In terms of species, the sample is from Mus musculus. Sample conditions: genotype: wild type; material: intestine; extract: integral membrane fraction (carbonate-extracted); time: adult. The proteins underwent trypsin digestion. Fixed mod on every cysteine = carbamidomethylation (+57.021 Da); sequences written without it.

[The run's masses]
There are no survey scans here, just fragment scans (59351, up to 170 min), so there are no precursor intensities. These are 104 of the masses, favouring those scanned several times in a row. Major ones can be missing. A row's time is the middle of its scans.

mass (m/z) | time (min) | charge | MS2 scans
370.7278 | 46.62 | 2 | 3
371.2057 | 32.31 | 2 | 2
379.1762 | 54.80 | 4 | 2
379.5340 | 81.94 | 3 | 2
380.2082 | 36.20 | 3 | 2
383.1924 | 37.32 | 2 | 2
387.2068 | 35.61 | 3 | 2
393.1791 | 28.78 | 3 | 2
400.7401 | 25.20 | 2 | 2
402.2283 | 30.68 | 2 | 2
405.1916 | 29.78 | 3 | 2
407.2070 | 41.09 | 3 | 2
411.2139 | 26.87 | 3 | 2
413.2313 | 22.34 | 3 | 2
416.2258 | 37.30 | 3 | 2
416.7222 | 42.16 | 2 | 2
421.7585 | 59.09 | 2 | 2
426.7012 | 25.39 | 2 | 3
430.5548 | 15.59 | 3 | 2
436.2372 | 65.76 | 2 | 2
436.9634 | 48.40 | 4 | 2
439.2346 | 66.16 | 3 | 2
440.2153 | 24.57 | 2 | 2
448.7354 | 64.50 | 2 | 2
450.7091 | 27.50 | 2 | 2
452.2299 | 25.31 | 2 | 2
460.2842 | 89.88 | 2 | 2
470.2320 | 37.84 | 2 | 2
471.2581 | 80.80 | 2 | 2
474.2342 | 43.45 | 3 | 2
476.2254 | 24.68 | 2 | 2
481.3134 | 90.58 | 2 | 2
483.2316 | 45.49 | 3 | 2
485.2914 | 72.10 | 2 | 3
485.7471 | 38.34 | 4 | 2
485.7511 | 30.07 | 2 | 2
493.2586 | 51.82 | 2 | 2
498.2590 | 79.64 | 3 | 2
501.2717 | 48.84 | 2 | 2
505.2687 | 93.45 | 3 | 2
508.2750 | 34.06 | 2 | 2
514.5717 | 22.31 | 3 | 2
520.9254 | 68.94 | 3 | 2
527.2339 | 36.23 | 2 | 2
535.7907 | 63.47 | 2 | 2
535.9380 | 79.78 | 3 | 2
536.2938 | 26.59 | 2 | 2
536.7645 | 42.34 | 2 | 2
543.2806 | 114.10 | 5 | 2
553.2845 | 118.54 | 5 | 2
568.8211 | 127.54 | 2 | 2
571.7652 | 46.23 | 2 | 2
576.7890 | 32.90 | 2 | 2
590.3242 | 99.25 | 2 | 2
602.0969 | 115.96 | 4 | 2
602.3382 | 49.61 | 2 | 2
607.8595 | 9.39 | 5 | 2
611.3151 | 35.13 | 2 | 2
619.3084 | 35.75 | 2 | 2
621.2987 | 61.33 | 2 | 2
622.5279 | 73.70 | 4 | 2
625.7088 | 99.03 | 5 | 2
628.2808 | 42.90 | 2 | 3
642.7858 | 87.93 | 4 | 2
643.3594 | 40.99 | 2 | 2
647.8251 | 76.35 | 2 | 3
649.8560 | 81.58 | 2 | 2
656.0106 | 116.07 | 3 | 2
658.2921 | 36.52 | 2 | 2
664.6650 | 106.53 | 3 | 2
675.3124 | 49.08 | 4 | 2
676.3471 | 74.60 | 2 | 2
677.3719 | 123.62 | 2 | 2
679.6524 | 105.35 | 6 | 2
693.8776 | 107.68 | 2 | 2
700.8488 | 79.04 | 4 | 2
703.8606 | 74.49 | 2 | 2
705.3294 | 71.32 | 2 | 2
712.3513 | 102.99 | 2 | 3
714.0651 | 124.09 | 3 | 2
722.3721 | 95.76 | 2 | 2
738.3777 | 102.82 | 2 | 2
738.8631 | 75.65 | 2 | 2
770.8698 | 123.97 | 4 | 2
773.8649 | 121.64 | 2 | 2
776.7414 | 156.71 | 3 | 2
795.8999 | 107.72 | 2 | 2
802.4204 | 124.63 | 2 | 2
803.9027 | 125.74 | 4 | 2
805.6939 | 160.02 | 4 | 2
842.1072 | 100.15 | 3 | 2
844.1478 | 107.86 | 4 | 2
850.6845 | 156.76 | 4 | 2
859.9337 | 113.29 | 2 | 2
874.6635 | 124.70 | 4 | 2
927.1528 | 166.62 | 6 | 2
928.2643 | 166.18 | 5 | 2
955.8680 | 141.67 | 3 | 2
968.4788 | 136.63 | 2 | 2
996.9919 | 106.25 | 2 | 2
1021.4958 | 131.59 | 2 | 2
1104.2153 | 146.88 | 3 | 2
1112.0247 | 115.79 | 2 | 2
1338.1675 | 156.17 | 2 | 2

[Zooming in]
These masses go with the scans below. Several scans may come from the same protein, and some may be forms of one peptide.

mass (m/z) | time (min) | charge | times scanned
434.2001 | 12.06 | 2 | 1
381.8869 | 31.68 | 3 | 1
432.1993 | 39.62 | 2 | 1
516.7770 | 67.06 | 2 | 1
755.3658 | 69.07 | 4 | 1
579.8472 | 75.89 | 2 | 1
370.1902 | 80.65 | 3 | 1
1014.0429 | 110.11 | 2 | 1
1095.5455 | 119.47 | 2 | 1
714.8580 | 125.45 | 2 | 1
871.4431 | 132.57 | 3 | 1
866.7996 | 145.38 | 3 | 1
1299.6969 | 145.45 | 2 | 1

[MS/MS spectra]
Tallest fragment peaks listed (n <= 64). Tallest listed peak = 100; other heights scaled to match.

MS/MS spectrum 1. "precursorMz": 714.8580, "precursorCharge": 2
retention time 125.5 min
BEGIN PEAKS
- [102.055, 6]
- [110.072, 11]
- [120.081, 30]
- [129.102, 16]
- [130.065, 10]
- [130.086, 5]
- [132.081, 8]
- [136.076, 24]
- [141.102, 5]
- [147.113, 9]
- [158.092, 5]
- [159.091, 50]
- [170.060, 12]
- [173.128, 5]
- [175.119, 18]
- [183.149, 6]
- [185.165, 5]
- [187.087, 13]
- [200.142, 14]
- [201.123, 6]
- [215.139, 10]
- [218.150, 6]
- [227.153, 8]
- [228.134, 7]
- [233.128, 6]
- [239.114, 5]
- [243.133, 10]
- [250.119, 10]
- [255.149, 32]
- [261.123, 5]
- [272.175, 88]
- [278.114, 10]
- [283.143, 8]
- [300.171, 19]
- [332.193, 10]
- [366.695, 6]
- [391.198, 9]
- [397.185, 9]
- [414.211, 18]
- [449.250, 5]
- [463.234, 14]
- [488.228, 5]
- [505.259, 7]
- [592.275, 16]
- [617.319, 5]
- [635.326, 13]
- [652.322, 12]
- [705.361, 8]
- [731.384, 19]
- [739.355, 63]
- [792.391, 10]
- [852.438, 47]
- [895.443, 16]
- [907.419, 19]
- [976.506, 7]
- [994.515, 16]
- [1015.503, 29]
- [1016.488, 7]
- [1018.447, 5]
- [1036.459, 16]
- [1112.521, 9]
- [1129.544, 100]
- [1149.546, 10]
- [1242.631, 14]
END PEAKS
Leading candidate: WINYISFCGLR (confidence 0.99)
Identified fragments: {"imm. F": 120.081, "imm. Y": 136.076, "y1-NH3": 158.092, "imm. W": 159.091, "internal-IS-CO": 173.128, "y1": 175.119, "internal-IS": 201.123, "internal-IN": 228.134, "internal-NY-CO": 250.119, "a2": 272.175, "internal-NY": 278.114, "b2": 300.171, "internal-INY": 391.198, "b3-NH3": 397.185, "b3": 414.211, "y4-NH3": 488.228, "y4": 505.259, "y5": 652.322, "y6": 739.355, "y7": 852.438, "y8": 1015.503, "y9-NH3": 1112.521, "y9": 1129.544, "y10": 1242.631}
Apparently also in the isolation window: WPHTIPYVLEDSLEMNAK [z=3] - y1 147.113, y2 218.150, y3 332.193, y4 463.234, y5 592.275, b5 635.326, y6 705.361, y7 792.391, b7 895.443, y8 907.419, b8 994.515, y9 1036.459, y10 1149.546

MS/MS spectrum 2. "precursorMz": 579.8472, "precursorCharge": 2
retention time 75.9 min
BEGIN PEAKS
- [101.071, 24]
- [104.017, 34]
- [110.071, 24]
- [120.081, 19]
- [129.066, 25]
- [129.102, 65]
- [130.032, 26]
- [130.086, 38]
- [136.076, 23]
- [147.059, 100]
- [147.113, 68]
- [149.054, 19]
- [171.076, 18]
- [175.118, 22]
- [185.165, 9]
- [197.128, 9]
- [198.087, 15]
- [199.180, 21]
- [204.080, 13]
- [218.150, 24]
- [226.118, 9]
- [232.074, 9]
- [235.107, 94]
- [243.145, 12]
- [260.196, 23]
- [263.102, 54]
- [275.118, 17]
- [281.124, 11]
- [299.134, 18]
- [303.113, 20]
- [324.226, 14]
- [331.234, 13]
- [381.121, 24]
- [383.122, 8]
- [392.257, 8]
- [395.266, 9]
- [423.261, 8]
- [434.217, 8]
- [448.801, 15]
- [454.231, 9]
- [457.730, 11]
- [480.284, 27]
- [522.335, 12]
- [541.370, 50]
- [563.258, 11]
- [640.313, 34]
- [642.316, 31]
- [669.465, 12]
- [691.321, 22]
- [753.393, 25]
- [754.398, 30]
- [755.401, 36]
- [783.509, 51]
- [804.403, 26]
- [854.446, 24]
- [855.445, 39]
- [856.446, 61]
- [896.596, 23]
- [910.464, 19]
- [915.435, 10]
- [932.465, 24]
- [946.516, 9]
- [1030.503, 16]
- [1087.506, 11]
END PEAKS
Leading candidate: DFINKPILAK (confidence 0.99)
Identified fragments: {"imm. F": 120.081, "y1-H2O": 129.102, "y1-NH3": 130.086, "y1": 147.113, "y2": 218.150, "a2": 235.107, "b2": 263.102, "internal-PIL": 324.226, "y3": 331.234, "y7^2+": 392.257, "internal-PILA": 395.266, "y8^2+": 448.801, "y9^2+": 522.335, "y5": 541.370, "y6": 669.465, "y7": 783.509, "y8": 896.596}
Apparently also in the isolation window: LLQLQEQMR [z=2] - y1 175.118, y3 434.217, y4 563.258, y5 691.321, y6 804.403, y7 932.465

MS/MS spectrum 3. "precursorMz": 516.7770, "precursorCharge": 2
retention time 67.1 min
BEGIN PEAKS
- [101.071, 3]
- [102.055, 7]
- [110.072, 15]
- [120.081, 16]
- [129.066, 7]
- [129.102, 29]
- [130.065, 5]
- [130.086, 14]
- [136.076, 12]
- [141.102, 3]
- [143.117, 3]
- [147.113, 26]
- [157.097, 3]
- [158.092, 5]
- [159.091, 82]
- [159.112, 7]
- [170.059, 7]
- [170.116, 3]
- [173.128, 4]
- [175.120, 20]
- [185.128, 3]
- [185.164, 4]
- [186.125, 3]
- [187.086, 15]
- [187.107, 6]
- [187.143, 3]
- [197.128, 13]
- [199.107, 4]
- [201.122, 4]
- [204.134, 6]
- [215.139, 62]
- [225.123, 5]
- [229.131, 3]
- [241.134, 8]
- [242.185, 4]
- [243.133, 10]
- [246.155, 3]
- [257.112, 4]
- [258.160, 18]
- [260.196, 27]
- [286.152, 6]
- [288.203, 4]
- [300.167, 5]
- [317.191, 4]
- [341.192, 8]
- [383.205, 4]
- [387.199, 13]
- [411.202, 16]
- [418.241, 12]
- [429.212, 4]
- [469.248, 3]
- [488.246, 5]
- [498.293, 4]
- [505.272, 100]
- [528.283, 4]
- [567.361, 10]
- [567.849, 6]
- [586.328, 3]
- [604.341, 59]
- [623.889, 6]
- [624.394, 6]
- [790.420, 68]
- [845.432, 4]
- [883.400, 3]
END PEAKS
Leading candidate: EIWVSTAAR (confidence 0.99)
Identified fragments: {"a1": 102.055, "y1-NH3": 158.092, "imm. W": 159.091, "internal-VS-CO": 159.112, "y1": 175.120, "internal-VS": 187.107, "a2": 215.139, "b2-H2O": 225.123, "y2-NH3": 229.131, "b2": 243.133, "y2": 246.155, "internal-WV-CO": 258.160, "internal-WV": 286.152, "y3-NH3": 300.167, "y3": 317.191, "y7-NH3^2+": 387.199, "b3-H2O": 411.202, "y4": 418.241, "b3": 429.212, "y5-NH3": 488.246, "y5": 505.272, "b4": 528.283, "y6-H2O": 586.328, "y6": 604.341, "y7": 790.420}

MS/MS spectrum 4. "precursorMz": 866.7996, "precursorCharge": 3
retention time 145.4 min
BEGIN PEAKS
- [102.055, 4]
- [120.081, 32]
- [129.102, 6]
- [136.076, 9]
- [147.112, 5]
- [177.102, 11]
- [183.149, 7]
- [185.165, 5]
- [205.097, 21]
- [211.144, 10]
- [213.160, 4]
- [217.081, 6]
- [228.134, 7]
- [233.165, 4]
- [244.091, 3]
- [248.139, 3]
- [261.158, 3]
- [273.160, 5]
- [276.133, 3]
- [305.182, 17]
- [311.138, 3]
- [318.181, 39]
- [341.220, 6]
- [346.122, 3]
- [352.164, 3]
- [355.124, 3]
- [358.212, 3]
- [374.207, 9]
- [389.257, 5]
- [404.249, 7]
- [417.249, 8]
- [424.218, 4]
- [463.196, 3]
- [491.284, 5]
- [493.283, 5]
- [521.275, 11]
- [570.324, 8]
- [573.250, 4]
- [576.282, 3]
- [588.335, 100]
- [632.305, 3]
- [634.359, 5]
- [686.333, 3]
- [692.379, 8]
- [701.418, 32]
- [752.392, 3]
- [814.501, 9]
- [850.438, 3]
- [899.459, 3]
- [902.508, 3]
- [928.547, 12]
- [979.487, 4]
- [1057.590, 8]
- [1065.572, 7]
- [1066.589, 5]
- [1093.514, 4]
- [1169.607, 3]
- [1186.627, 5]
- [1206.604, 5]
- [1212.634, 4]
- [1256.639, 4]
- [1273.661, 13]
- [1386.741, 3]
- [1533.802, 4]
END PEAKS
Leading candidate: GFLVQFPLYFLSEENLLPSVGTK (confidence 0.99)
Identified fragments: {"imm. E": 102.055, "imm. F": 120.081, "y1-H2O": 129.102, "imm. Y": 136.076, "y1": 147.112, "a2": 177.102, "internal-PL-CO": 183.149, "internal-LV-CO": 185.165, "b2": 205.097, "internal-PL": 211.144, "internal-LV": 213.160, "internal-SE": 217.081, "internal-VQ": 228.134, "internal-FL-CO": 233.165, "internal-EN": 244.091, "internal-QF-CO": 248.139, "internal-FL": 261.158, "internal-QF": 276.133, "y3": 305.182, "internal-YF": 311.138, "b3": 318.181, "internal-LVQ": 341.220, "internal-SEE": 346.122, "internal-FPL": 358.212, "internal-PLY": 374.207, "a4": 389.257, "y4": 404.249, "b4": 417.249, "y5": 491.284, "internal-FPLY": 521.275, "y6-H2O": 570.324, "y6": 588.335, "internal-PLYFL": 634.359, "b6": 692.379, "y7": 701.418, "y8": 814.501, "b8": 902.508, "y9": 928.547, "y10": 1057.590, "b9": 1065.572, "y11-NH3": 1169.607, "y11": 1186.627, "b10": 1212.634, "y12-NH3": 1256.639, "y12": 1273.661, "y13": 1386.741, "y14": 1533.802}

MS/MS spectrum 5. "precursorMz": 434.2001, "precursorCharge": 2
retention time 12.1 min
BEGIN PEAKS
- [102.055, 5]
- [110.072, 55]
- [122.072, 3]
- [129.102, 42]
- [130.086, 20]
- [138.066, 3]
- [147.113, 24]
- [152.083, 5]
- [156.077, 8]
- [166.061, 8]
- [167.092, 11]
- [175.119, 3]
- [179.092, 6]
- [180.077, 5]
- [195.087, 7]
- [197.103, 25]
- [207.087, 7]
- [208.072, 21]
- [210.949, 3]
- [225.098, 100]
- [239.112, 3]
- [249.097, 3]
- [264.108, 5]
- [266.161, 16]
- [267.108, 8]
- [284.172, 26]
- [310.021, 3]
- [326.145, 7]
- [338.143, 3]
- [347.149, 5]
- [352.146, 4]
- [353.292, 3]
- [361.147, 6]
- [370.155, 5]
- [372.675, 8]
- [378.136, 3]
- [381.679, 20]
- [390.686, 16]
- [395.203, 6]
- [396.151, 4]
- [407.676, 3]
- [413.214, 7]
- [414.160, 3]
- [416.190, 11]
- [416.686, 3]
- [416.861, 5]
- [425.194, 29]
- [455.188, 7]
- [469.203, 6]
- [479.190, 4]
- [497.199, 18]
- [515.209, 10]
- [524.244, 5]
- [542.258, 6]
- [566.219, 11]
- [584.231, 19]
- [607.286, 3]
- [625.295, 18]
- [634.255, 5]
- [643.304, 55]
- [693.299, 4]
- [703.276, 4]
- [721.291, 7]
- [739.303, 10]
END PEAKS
Leading candidate: SHTEEHK (confidence 0.99)
Identified fragments: {"imm. E": 102.055, "imm. H": 110.072, "y1-H2O": 129.102, "y1-NH3": 130.086, "y1": 147.113, "a2": 197.103, "b2-H2O": 207.087, "b2": 225.098, "internal-HT": 239.112, "internal-EH-H2O": 249.097, "y2-H2O": 266.161, "internal-EH": 267.108, "y2": 284.172, "b3": 326.145, "b6-H2O^2+": 352.146, "b6^2+": 361.147, "y6-H2O^2+": 381.679, "y6^2+": 390.686, "y3-H2O": 395.203, "internal-EEH": 396.151, "y3": 413.214, "prec-H2O^2+": 425.194, "b4": 455.188, "internal-HTEE": 497.199, "y4-H2O": 524.244, "y4": 542.258, "b5-H2O": 566.219, "b5": 584.231, "y5-H2O": 625.295, "y5": 643.304, "a6": 693.299, "b6-H2O": 703.276, "b6": 721.291}

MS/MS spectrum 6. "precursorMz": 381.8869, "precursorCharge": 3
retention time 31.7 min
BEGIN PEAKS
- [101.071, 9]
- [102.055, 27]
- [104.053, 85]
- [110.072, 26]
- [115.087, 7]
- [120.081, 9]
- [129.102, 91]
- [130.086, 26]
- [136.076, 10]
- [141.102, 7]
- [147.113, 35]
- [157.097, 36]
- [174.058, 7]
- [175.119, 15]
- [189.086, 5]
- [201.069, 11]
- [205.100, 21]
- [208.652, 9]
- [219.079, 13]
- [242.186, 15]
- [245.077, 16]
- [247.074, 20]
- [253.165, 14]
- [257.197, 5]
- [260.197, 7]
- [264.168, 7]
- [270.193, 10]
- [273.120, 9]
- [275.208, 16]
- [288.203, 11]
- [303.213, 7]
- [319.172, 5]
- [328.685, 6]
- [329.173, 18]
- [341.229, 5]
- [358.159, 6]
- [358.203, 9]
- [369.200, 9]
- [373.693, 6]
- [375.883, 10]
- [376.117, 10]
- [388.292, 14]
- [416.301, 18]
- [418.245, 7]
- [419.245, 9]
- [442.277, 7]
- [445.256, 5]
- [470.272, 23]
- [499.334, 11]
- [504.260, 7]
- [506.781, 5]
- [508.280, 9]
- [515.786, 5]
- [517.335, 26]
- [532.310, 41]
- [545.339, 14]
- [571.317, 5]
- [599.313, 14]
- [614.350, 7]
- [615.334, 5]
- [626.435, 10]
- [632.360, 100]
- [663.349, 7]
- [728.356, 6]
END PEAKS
Leading candidate: LRAEEELRK (confidence 0.99)
Identified fragments: {"imm. E": 102.055, "y1-H2O": 129.102, "y1-NH3": 130.086, "y1": 147.113, "y3^2+": 208.652, "b2-NH3": 253.165, "y4-H2O^2+": 264.168, "b2": 270.193, "y2": 303.213, "b3": 341.229, "prec-H2O^3+": 375.883, "y3": 416.301, "a4": 442.277, "b4": 470.272, "y8-H2O^2+": 506.781, "y8^2+": 515.786, "y4": 545.339, "a5": 571.317, "b5": 599.313, "b6": 728.356}

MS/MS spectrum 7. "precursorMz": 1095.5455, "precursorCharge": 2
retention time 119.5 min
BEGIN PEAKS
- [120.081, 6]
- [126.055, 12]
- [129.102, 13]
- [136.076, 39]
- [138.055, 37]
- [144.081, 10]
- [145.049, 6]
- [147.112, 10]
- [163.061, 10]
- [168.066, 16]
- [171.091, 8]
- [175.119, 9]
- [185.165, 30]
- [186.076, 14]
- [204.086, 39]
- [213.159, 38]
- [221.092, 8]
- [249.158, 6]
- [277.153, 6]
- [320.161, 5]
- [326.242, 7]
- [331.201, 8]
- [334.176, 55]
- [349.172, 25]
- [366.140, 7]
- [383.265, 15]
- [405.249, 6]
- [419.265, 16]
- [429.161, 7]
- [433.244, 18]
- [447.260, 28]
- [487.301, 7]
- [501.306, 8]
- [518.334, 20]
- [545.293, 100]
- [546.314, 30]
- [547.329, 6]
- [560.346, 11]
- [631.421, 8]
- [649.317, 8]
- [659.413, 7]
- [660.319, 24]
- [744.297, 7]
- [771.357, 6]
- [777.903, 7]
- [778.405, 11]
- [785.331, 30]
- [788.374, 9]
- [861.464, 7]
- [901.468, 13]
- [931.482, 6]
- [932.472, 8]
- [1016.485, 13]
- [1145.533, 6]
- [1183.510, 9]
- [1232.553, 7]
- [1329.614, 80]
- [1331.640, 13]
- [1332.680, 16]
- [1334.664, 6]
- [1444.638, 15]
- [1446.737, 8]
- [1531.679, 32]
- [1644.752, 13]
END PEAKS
Leading candidate: LVLGYLSDPSEDLQDPVSDK (confidence 0.99)
Identified fragments: {"y1-H2O": 129.102, "imm. Y": 136.076, "y1": 147.112, "a2": 185.165, "b2": 213.159, "internal-GY": 221.092, "internal-YL-CO": 249.158, "internal-YL": 277.153, "b3": 326.242, "internal-LGY": 334.176, "y3": 349.172, "b4": 383.265, "internal-DPSE": 429.161, "internal-VLGY": 433.244, "internal-LGYL": 447.260, "y5": 545.293, "a6": 631.421, "b6": 659.413, "y6": 660.319, "y7-NH3": 771.357, "y7": 788.374, "b8": 861.464, "y8": 901.468, "y9": 1016.485, "y10": 1145.533, "y11": 1232.553, "y12": 1329.614, "y13": 1444.638, "y14": 1531.679, "y15": 1644.752}

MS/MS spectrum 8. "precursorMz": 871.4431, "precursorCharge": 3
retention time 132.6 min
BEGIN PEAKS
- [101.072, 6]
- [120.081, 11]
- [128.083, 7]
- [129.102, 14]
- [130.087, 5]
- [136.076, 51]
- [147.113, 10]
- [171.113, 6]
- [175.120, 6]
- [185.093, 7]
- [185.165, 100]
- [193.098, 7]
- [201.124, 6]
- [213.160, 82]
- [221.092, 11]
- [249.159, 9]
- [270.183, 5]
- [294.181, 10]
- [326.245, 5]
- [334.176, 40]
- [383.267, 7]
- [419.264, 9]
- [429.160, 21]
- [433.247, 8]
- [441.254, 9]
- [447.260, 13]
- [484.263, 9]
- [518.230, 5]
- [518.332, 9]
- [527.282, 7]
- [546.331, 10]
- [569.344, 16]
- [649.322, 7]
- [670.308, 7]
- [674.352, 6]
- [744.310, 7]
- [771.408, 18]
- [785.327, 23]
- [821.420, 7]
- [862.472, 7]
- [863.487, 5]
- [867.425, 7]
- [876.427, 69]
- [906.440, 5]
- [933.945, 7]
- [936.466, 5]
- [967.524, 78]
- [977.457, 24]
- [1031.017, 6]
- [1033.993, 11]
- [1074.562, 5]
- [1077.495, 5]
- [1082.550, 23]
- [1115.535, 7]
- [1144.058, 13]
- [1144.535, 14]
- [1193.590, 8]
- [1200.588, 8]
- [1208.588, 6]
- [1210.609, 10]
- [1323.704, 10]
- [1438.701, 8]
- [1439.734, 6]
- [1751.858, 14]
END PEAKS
Relative to scan 7, the neutral mass is about 422.23 Da heavier. Recurring here: scan 7's b2, b3, b4 and y1. Shifted by that mass: that scan's y3 to 771.408 (y6 here), y5 to 967.524 (y8 here), y6 to 1082.550 (y9 here), y7 to 1210.609 (y10 here), y8 to 1323.704 (y11 here).
Leading candidate: LVLGYLSDPSEDLQDPVSDKFFK (confidence 0.99)
Identified fragments: {"imm. Q": 101.072, "imm. F": 120.081, "y1-H2O": 129.102, "y1-NH3": 130.087, "imm. Y": 136.076, "y1": 147.113, "internal-LG": 171.113, "internal-PS": 185.093, "a2": 185.165, "internal-GY-CO": 193.098, "internal-LS": 201.124, "b2": 213.160, "internal-GY": 221.092, "internal-VLG": 270.183, "y2": 294.181, "b3": 326.245, "y5-NH3^2+": 334.176, "b4": 383.267, "internal-DPSE": 429.160, "internal-VLGY": 433.247, "y3": 441.254, "internal-LGYL": 447.260, "y8^2+": 484.263, "a5": 518.332, "internal-PVSDK": 527.282, "b5": 546.331, "y4": 569.344, "internal-PSEDLQ": 670.308, "internal-PVSDKF": 674.352, "y6": 771.408, "y15-H2O^2+": 867.425, "y15^2+": 876.427, "y16^2+": 933.945, "y8": 967.524, "y17^2+": 977.457, "y18^2+": 1033.993, "y9": 1082.550, "y19^2+": 1115.535, "y20^2+": 1144.058, "y10-NH3": 1193.590, "y21^2+": 1200.588, "y10": 1210.609, "y11": 1323.704, "y12": 1438.701, "y15": 1751.858}

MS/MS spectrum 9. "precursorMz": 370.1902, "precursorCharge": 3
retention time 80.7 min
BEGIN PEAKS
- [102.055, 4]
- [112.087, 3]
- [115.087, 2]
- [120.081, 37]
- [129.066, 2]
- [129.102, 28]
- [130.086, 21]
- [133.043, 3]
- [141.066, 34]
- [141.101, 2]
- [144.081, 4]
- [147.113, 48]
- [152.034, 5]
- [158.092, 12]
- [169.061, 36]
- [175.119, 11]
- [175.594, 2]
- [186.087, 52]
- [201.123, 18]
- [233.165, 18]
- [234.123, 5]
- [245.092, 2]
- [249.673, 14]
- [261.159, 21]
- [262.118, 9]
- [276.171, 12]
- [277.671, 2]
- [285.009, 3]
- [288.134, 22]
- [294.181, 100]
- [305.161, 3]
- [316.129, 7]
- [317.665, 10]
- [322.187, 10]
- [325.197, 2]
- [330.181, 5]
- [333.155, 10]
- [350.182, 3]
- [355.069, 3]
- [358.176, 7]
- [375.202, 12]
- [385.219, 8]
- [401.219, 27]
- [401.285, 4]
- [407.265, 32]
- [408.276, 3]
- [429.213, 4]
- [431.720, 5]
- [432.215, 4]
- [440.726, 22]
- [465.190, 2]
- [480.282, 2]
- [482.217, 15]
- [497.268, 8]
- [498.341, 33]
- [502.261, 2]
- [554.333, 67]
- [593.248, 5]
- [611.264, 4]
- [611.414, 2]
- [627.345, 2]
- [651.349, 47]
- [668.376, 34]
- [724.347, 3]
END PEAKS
Leading candidate: DLRLECFR (confidence 0.99)
Identified fragments: {"imm. E": 102.055, "imm. R-NH3": 112.087, "imm. F": 120.081, "imm. C(cam)": 133.043, "y1-NH3": 158.092, "y1": 175.119, "a2": 201.123, "y2-NH3": 305.161, "y2": 322.187, "b3": 385.219, "y6-H2O^2+": 431.720, "y6-NH3^2+": 432.215, "y6^2+": 440.726, "y3-NH3": 465.190, "y3": 482.217, "y7^2+": 497.268, "y4-H2O": 593.248, "y4": 611.264, "b5": 627.345, "y5": 724.347}

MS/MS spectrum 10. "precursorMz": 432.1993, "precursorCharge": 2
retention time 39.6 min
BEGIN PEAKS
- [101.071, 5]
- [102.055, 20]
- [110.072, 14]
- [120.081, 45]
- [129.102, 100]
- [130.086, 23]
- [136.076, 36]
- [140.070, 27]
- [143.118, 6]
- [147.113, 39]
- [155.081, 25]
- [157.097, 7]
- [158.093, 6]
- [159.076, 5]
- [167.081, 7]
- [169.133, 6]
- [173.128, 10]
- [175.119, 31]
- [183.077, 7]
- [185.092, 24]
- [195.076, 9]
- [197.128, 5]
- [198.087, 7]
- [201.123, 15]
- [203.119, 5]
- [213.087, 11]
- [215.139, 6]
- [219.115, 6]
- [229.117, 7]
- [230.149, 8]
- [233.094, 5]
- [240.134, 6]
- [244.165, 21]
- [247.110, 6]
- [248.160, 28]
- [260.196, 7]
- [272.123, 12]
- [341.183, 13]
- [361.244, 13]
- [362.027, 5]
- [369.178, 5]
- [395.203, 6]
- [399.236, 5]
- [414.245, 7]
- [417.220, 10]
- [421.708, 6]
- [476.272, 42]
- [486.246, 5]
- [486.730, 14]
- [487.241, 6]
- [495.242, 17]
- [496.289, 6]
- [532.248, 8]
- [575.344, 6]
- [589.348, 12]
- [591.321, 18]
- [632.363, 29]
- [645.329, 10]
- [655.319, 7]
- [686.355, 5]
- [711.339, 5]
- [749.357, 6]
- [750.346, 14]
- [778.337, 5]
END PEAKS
Leading candidate: unidentified

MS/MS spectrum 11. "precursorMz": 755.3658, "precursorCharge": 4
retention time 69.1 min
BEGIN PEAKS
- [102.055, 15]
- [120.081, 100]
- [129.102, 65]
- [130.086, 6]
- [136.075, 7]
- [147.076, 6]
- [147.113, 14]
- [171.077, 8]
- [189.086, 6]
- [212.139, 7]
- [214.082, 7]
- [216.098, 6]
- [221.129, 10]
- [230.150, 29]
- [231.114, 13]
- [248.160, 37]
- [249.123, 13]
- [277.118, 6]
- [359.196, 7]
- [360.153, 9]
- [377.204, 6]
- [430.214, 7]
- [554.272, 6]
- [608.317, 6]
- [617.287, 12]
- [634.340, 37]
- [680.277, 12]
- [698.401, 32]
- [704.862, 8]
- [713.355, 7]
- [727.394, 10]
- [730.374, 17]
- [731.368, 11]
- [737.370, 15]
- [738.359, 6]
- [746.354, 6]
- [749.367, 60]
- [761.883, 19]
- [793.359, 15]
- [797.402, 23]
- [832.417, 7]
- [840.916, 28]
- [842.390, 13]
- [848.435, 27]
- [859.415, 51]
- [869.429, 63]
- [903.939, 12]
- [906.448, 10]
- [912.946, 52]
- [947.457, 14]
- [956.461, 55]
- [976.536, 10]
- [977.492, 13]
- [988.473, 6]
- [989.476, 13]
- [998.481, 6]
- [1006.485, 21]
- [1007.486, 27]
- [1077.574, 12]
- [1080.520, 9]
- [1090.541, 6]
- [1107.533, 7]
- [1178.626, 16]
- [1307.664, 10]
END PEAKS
Leading candidate: unassigned

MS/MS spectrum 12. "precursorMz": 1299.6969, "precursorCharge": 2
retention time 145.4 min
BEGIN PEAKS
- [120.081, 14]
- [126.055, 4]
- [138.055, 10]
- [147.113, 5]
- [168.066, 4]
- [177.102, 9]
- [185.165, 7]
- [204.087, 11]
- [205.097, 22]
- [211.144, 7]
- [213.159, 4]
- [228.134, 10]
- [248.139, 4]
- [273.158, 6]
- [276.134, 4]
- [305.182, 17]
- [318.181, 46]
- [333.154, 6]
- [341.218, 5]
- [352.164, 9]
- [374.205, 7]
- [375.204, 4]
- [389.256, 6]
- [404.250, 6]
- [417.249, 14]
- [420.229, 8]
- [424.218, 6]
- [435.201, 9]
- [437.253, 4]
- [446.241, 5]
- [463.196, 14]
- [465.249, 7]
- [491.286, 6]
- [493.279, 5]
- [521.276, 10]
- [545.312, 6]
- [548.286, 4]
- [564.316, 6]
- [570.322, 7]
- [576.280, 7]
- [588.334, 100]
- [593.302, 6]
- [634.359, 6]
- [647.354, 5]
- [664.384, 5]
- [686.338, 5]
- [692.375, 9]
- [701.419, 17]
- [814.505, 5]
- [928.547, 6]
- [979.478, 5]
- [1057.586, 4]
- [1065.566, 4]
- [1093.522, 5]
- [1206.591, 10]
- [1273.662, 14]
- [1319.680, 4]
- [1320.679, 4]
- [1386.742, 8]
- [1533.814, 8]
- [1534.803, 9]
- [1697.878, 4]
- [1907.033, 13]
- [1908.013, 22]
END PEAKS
The same neutral mass as scan 4, in a different charge state and at about the same time. Shared peaks include scan 4's y6, y7, y8, y9, y10, y12, y13 and y14.
Leading candidate: GFLVQFPLYFLSEENLLPSVGTK (confidence 0.99)
Identified fragments: {"imm. F": 120.081, "y1": 147.113, "a2": 177.102, "internal-LV-CO": 185.165, "b2": 205.097, "internal-PL": 211.144, "internal-LV": 213.159, "internal-VQ": 228.134, "internal-QF-CO": 248.139, "internal-QF": 276.134, "y3": 305.182, "b3": 318.181, "internal-LVQ": 341.218, "internal-PLY": 374.205, "internal-VQF": 375.204, "a4": 389.256, "y4": 404.250, "b4": 417.249, "y5": 491.286, "internal-FPLY": 521.276, "b5": 545.312, "y6-H2O": 570.322, "y6": 588.334, "internal-PLYFL": 634.359, "a6": 664.384, "b6": 692.375, "y7": 701.419, "y8": 814.505, "y9": 928.547, "y10": 1057.586, "b9": 1065.566, "y12": 1273.662, "y13": 1386.742, "y14": 1533.814}

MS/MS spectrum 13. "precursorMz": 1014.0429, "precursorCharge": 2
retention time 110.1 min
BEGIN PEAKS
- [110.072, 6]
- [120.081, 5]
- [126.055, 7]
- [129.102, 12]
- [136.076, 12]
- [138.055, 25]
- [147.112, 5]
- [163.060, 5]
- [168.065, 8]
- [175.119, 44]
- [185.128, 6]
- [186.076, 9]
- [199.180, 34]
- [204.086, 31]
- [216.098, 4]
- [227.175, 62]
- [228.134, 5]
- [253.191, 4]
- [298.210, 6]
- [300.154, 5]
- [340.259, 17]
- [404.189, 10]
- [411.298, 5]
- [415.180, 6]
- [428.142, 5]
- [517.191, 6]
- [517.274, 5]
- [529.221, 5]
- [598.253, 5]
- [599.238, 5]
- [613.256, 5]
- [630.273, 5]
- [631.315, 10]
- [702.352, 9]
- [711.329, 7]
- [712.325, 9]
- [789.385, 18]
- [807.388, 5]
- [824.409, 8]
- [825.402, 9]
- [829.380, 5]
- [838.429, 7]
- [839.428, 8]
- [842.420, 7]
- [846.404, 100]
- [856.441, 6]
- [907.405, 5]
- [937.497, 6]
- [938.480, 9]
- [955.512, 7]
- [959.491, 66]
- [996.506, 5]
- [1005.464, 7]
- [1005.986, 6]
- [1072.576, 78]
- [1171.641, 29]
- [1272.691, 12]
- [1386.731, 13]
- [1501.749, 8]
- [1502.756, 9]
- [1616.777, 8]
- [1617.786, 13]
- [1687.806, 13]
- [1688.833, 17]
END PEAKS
Leading candidate: LLIADDNTVIIGSANINDR (confidence 0.99)
Identified fragments: {"y1": 175.119, "internal-IA": 185.128, "a2": 199.180, "internal-NT": 216.098, "b2": 227.175, "internal-NI": 228.134, "internal-LIA": 298.210, "internal-IAD": 300.154, "b3": 340.259, "y3": 404.189, "b4": 411.298, "internal-IADD": 415.180, "y4": 517.274, "y5": 631.315, "y6": 702.352, "y7": 789.385, "y8-NH3": 829.380, "b8-H2O": 838.429, "y8": 846.404, "b8": 856.441, "b9-H2O": 937.497, "b9-NH3": 938.480, "b9": 955.512, "y9": 959.491, "y10": 1072.576, "y11": 1171.641, "y12": 1272.691, "y13": 1386.731, "y14": 1501.749, "y14 iso1": 1502.756, "y15": 1616.777, "y15 iso1": 1617.786}

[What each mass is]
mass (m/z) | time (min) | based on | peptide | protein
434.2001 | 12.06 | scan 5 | SHTEEHK | Hacd2
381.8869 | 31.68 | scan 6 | LRAEEELRK | Pld1
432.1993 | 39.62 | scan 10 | not assigned | -
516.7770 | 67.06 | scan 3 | EIWVSTAAR | Pld1
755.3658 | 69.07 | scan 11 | not assigned | -
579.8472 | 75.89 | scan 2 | DFINKPILAK | Pld1
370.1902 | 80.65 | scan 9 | DLRLECFR | Pld1
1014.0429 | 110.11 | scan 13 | LLIADDNTVIIGSANINDR | Pld1
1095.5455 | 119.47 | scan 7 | LVLGYLSDPSEDLQDPVSDK | Pld1
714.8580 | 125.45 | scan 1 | WINYISFCGLR | Pld1
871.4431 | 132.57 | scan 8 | LVLGYLSDPSEDLQDPVSDKFFK | Pld1
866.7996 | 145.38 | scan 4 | GFLVQFPLYFLSEENLLPSVGTK | Pld1
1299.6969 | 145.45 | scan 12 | GFLVQFPLYFLSEENLLPSVGTK | Pld1

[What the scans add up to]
- Scans 1, 2, 3, 4, 6, 7, 8, 9, 12 and 13: 9 peptides of Phospholipase D1 (Pld1, Q9Z280). These scans cover residues 869-879, 899-917, 954-993, 1018-1027, 1031-1039 and 1042-1064 of its 1074 residues.